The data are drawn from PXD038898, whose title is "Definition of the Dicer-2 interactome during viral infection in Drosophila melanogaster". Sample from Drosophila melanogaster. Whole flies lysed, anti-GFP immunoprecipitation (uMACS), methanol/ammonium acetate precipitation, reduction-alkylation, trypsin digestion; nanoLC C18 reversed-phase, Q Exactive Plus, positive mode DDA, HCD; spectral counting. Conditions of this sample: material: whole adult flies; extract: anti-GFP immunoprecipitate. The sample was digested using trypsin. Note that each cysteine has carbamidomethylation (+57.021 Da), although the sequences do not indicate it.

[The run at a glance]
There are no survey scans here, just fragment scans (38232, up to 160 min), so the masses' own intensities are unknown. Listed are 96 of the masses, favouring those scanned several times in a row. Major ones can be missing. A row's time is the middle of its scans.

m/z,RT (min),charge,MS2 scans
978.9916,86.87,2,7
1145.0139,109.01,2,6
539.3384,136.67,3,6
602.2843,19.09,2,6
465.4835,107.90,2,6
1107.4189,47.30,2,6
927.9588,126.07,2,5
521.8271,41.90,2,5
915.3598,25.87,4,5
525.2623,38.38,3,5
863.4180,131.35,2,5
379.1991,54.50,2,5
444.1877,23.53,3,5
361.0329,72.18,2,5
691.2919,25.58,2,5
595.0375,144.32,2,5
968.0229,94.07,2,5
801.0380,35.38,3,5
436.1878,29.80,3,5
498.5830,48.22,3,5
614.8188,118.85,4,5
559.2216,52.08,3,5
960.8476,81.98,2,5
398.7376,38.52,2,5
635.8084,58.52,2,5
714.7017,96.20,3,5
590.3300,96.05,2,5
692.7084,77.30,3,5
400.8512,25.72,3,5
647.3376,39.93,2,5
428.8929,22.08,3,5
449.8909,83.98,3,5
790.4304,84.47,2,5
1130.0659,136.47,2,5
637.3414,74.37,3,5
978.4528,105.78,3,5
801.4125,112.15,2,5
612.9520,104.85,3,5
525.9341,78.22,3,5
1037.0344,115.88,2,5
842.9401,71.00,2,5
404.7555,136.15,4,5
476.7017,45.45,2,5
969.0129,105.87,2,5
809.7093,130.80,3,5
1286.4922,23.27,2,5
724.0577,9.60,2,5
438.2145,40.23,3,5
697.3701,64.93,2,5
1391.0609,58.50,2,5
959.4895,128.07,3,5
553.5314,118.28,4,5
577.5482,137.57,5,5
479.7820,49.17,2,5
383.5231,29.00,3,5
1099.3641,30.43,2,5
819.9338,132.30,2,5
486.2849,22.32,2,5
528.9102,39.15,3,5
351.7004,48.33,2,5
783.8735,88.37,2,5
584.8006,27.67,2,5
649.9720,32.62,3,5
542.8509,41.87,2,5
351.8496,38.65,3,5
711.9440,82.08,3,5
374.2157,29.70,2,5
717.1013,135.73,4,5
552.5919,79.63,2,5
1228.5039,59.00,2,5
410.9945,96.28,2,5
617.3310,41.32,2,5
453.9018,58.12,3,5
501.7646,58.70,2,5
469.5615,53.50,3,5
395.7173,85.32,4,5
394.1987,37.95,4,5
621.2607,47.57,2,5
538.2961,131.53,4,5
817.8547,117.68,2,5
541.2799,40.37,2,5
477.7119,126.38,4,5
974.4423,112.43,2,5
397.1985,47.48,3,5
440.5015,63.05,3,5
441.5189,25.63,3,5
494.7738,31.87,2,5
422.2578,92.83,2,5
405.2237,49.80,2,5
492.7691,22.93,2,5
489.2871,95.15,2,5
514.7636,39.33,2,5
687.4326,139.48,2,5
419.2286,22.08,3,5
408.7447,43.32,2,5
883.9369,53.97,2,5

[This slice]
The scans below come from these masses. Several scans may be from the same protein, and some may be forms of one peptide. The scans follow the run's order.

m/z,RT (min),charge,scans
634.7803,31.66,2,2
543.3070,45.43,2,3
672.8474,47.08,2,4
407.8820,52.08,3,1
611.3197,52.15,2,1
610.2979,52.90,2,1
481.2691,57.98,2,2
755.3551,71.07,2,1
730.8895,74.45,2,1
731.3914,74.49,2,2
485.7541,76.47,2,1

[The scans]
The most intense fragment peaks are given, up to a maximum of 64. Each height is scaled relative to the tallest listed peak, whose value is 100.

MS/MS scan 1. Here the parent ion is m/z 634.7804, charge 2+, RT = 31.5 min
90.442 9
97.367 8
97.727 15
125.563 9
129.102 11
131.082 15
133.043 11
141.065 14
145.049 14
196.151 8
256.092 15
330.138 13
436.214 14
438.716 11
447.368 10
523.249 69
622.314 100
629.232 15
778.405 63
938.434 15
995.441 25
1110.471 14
Possible sequences:
1. GTDGCGVVSSSSR | 99%
From: GH06923p (Reps, Q8MQS4)
Identified fragments:
131.08,a2
133.04,imm. C(cam)
141.07,b2-18
256.09,b3-18
436.21,y4
523.25,y5
622.31,y6
629.23,b7-18
778.41,y8
938.43,y9
995.44,y10
1110.47,y11

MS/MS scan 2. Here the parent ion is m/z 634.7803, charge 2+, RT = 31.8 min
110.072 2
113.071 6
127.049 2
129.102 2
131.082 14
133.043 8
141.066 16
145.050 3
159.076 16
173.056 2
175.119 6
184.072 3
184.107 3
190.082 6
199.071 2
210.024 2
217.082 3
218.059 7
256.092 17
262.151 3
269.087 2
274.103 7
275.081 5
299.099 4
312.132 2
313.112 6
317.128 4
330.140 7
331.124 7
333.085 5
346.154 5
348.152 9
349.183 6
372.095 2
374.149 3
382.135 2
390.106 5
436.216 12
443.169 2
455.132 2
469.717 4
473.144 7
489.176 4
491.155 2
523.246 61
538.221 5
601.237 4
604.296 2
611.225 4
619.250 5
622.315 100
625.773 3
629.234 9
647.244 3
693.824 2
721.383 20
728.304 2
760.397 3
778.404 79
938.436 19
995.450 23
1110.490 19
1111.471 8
The same precursor as scan 1 and at about the same time. Recurring here: that scan's y4, y5, y6, y8, y9, y10 and y11.
Possible sequences:
1. GTDGCGVVSSSSR | 99%
From: GH06923p (Reps, Q8MQS4)
Identified fragments:
131.08,a2
133.04,imm. C(cam)
141.07,b2-18
159.08,b2
173.06,internal DG
175.12,y1
199.07,internal TD-18
217.08,internal TD
218.06,internal GC
256.09,b3-18
262.15,y2
274.10,b3
275.08,internal GCG
313.11,b4-18
317.13,internal CGV
331.12,b4
333.09,internal DGC
349.18,y3
374.15,internal GCGV
390.11,internal DGCG
436.22,y4
469.72,y9^2
473.14,b5-18
491.16,b5
523.25,y5
619.25,a7
622.32,y6
625.77,precursor-18^2
629.23,b7-18
647.24,b7
721.38,y7
728.30,b8-18
760.40,y8-18
778.40,y8
938.44,y9
995.45,y10
1110.49,y11

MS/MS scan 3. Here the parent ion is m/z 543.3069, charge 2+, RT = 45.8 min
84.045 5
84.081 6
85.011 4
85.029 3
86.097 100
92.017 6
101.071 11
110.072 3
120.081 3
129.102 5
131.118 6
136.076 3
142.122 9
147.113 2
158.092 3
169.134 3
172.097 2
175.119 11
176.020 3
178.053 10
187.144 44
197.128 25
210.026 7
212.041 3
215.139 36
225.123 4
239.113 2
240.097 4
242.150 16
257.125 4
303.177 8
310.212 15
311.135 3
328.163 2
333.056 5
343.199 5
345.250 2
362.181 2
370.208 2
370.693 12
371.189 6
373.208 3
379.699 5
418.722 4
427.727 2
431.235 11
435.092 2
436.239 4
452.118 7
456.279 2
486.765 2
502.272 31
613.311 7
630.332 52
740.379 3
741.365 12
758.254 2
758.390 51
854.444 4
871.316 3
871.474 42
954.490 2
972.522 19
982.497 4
Possible sequences:
1. ITLQQAQQR | 99%
From: GH06923p (Reps, Q8MQS4)
Identified fragments:
84.05,imm. Q-17
86.10,imm. L/I
101.07,imm. Q
158.09,y1-17
175.12,y1
187.14,a2
197.13,b2-18
215.14,b2
242.15,internal LQ
257.13,internal QQ
303.18,y2
310.21,b3-18
328.16,internal QQA
343.20,internal TLQ
370.21,internal LQQ
371.19,y6-17^2
379.70,y6^2
427.73,y7-17^2
431.24,y3
436.24,y7^2
456.28,b4
486.77,y8^2
502.27,y4
630.33,y5
741.37,y6-17
758.39,y6
854.44,y7-17
871.47,y7
972.52,y8

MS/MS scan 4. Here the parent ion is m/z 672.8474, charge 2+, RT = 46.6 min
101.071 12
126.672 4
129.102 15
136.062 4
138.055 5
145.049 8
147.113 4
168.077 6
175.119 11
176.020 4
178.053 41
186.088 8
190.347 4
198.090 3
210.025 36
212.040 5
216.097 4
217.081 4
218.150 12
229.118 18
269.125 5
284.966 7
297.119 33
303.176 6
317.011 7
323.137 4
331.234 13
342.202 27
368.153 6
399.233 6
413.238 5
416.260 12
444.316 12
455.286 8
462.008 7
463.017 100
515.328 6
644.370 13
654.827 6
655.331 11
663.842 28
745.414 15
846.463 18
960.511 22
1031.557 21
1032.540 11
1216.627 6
Possible sequences:
1. QGQANTTEVLQR | 99%
From: GH06923p (Reps, Q8MQS4)
Identified fragments:
101.07,a1
168.08,b2-18
175.12,y1
186.09,b2
297.12,b3-17
303.18,y2
342.20,internal EVL
368.15,b4-17
399.23,y3-17
416.26,y3
515.33,y4
644.37,y5
663.84,precursor-18^2
745.41,y6
846.46,y7
960.51,y8
1031.56,y9
1216.63,y11

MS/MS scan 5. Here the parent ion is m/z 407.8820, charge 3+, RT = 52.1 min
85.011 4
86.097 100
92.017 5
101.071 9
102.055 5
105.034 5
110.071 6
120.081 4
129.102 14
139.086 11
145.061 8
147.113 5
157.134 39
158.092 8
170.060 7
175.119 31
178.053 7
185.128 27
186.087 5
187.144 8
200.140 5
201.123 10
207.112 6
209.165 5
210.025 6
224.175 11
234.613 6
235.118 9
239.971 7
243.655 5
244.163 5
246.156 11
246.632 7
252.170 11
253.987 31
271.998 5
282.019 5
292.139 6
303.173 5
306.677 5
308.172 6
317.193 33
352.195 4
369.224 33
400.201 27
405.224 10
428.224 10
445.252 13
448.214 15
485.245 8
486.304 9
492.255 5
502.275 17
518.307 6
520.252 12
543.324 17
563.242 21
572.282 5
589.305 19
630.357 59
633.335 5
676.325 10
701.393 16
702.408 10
Possible sequences:
1. DPHGLLSGQAAR | 99%
From: GH06923p (Reps, Q8MQS4)
Identified fragments:
86.10,imm. L/I
101.07,imm. Q
110.07,imm. H
158.09,y1-17
175.12,y1
246.16,y2
292.14,internal PHG
308.17,internal HGL
317.19,y3
405.22,internal PHGL
428.22,y4-17
445.25,y4
485.25,y5-17
492.26,a5
502.28,y5
518.31,internal PHGLL
520.25,b5
572.28,y6-17
589.31,y6
633.34,b6

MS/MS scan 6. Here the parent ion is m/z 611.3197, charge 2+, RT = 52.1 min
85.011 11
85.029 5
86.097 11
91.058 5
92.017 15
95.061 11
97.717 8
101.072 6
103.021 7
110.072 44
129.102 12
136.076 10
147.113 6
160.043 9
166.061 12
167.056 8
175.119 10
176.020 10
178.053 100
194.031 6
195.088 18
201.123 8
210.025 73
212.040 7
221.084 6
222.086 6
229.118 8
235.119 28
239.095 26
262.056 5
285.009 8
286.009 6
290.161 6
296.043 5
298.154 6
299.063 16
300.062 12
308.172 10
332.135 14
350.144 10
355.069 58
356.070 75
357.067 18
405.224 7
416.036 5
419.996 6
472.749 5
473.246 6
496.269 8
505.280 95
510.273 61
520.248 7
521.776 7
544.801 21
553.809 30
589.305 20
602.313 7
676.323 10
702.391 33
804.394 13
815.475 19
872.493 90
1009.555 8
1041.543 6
The same neutral mass as scan 5, at another charge and at about the same time. Recurring here: that scan's b5, y1 and y6.
Possible sequences:
1. DPHGLLSGQAAR | 99%
From: GH06923p (Reps, Q8MQS4)
Identified fragments:
86.10,imm. L/I
101.07,imm. Q
110.07,imm. H
175.12,y1
308.17,internal HGL
332.14,b3-18
350.14,b3
405.22,internal PHGL
496.27,y10-18^2
505.28,y10^2
520.25,b5
544.80,y11-18^2
553.81,y11^2
589.31,y6
602.31,precursor-18^2
702.39,y7
815.48,y8
872.49,y9
1009.56,y10

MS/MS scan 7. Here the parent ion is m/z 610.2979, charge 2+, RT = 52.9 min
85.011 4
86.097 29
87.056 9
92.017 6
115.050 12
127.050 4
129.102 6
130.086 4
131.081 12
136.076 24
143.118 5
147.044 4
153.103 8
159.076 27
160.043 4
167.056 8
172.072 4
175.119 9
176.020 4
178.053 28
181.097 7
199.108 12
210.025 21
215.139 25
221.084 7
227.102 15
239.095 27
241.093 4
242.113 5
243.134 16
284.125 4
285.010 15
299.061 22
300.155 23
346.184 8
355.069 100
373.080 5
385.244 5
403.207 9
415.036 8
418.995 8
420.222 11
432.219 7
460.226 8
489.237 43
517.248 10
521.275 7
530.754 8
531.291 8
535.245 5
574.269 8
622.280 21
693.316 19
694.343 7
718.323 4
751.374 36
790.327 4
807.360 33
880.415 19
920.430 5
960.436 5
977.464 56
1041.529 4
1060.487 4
Possible sequences:
1. LEGLNASDSTGR | 99%
From: GH06923p (Reps, Q8MQS4)
Identified fragments:
86.10,imm. L/I
87.06,imm. N
175.12,y1
215.14,a2
243.13,b2
300.16,b3
420.22,y4
489.24,y10^2
535.25,y5
622.28,y6
693.32,y7
790.33,y8-17
807.36,y8
920.43,y9
960.44,y10-17
977.46,y10

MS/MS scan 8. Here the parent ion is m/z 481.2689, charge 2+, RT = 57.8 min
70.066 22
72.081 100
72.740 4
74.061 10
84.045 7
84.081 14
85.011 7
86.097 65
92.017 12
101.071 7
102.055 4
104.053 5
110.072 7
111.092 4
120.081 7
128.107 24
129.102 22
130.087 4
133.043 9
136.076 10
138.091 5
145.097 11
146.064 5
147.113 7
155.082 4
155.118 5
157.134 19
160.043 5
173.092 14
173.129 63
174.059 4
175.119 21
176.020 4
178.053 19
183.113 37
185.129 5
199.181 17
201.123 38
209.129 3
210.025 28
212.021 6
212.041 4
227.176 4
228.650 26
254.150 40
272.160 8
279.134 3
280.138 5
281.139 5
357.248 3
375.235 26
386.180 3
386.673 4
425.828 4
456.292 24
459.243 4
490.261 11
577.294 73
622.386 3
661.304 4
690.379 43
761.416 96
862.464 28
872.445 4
Possible sequences:
1. VTAISDSLR | 99%
From: GH06923p (Reps, Q8MQS4)
Identified fragments:
72.08,imm. V
74.06,imm. T
86.10,imm. L/I
145.10,internal TA-28
155.08,internal TA-18
157.13,internal AI-28
173.09,internal TA
173.13,a2
175.12,y1
183.11,b2-18
185.13,internal AI
201.12,b2
254.15,b3-18
272.16,b3
375.24,y3
490.26,y4
577.29,y5
690.38,y6
761.42,y7
862.46,y8

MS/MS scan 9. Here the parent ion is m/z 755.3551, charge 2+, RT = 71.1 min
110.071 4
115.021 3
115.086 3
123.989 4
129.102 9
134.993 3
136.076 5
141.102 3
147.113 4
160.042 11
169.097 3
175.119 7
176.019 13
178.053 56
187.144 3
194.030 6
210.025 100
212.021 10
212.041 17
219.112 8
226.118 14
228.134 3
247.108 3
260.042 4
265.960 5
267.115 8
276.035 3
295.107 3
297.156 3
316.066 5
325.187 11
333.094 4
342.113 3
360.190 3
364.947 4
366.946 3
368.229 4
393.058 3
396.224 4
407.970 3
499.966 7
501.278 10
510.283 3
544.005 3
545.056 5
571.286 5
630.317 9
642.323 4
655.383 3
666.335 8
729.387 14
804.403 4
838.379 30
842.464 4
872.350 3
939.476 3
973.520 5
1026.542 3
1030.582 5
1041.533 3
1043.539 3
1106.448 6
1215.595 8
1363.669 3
Possible sequences:
1. YMGDSNIVEPTQR | 99%
From: GH21870p (lectin-46Ca, Q8MR48)
Identified fragments:
136.08,imm. Y
175.12,y1
267.12,a2
295.11,b2
501.28,y4
571.29,y10-17^2
630.32,y5
729.39,y6
842.46,y7
939.48,y8-17
1043.54,y9
1215.60,y11

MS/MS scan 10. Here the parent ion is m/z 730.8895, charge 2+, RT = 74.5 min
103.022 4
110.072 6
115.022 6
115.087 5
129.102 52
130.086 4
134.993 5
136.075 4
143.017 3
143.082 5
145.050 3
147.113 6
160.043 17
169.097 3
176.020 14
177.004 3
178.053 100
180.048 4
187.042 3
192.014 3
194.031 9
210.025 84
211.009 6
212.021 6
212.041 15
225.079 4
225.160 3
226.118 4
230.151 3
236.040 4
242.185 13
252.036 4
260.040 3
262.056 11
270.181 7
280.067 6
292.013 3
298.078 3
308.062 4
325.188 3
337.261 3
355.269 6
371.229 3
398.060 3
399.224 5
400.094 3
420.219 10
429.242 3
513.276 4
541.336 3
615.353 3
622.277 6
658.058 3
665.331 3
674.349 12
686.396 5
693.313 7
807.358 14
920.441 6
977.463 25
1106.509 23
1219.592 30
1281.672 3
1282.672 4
Compared with scan 7, the neutral mass is about 241.18 Da heavier. Shared peaks include that scan's y4, y6, y7, y8, y9 and y10. Moved by the same mass: that scan's b3 to 541.34 (b5 here).
Possible sequences:
1. LKLEGLNASDSTGR | 99%
From: GH06923p (Reps, Q8MQS4)
Identified fragments:
225.16,b2-17
242.19,b2
337.26,b3-18
355.27,b3
371.23,internal KLE
420.22,y4
541.34,b5
622.28,y6
674.35,y13^2
693.31,y7
807.36,y8
920.44,y9
977.46,y10
1106.51,y11
1219.59,y12

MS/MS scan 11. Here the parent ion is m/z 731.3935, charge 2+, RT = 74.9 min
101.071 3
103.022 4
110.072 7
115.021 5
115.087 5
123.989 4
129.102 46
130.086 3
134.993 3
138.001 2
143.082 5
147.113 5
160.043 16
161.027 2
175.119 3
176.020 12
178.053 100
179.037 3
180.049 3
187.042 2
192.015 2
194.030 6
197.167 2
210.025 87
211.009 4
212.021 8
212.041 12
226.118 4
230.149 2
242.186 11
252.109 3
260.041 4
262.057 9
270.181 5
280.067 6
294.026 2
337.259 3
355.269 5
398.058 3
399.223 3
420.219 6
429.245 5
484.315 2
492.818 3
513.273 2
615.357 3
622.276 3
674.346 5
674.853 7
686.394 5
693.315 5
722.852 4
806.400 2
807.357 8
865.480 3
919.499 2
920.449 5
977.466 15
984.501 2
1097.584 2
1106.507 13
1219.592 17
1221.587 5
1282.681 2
Possible sequences:
1. LKLEGLNASDSTGR via the M+1 peak | 99%
From: GH06923p (Reps, Q8MQS4)
Identified fragments:
175.12,y1
242.19,b2
337.26,b3-18
355.27,b3
420.22,y4
484.32,b4
622.28,y6
674.35,y13^2
674.85,y13^2 13C
693.32,y7
807.36,y8
920.45,y9
977.47,y10
1106.51,y11
1219.59,y12

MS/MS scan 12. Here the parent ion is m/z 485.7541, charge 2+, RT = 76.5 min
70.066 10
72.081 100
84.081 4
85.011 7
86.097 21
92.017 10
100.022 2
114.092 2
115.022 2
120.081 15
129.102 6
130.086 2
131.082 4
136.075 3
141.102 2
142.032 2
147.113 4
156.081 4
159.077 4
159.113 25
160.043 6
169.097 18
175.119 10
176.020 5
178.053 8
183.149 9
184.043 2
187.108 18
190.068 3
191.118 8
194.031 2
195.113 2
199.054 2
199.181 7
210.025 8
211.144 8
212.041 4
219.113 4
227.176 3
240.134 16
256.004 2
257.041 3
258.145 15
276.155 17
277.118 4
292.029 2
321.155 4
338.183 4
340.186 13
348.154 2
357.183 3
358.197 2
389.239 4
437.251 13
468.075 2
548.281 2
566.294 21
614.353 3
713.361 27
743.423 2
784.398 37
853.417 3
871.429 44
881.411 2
Possible sequences:
1. VSAFEVYR | 99%
From: GH06923p (Reps, Q8MQS4)
Identified fragments:
72.08,imm. V
120.08,imm. F
131.08,internal SA-28
136.08,imm. Y
159.08,internal SA
159.11,a2
169.10,b2-18
175.12,y1
187.11,b2
191.12,internal AF-28
219.11,internal AF
240.13,b3-18
258.15,b3
277.12,internal FE
321.16,y2-17
338.18,y2
348.15,internal AFE
357.18,y5^2
437.25,y3
548.28,y4-18
566.29,y4
713.36,y5
784.40,y6
853.42,y7-18
871.43,y7

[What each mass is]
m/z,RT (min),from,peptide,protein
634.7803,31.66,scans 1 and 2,GTDGCGVVSSSSR,Reps
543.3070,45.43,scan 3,ITLQQAQQR,Reps
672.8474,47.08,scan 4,QGQANTTEVLQR,Reps
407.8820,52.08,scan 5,DPHGLLSGQAAR,Reps
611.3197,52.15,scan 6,DPHGLLSGQAAR,Reps
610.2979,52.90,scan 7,LEGLNASDSTGR,Reps
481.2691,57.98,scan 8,VTAISDSLR,Reps
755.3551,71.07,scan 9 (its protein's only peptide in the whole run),YMGDSNIVEPTQR,lectin-46Ca (rests on one peptide)
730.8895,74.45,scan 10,LKLEGLNASDSTGR,Reps
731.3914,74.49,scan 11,LKLEGLNASDSTGR via the M+1 peak,Reps
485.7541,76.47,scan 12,VSAFEVYR,Reps

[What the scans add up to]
- Scans 1, 2, 3, 4, 5, 6, 7, 8, 10, 11 and 12: 8 peptides of GH06923p (Reps, Q8MQS4). These scans cover residues 168-180, 280-291, 753-769, 810-818, 824-835 and 866-879 of its 907 residues.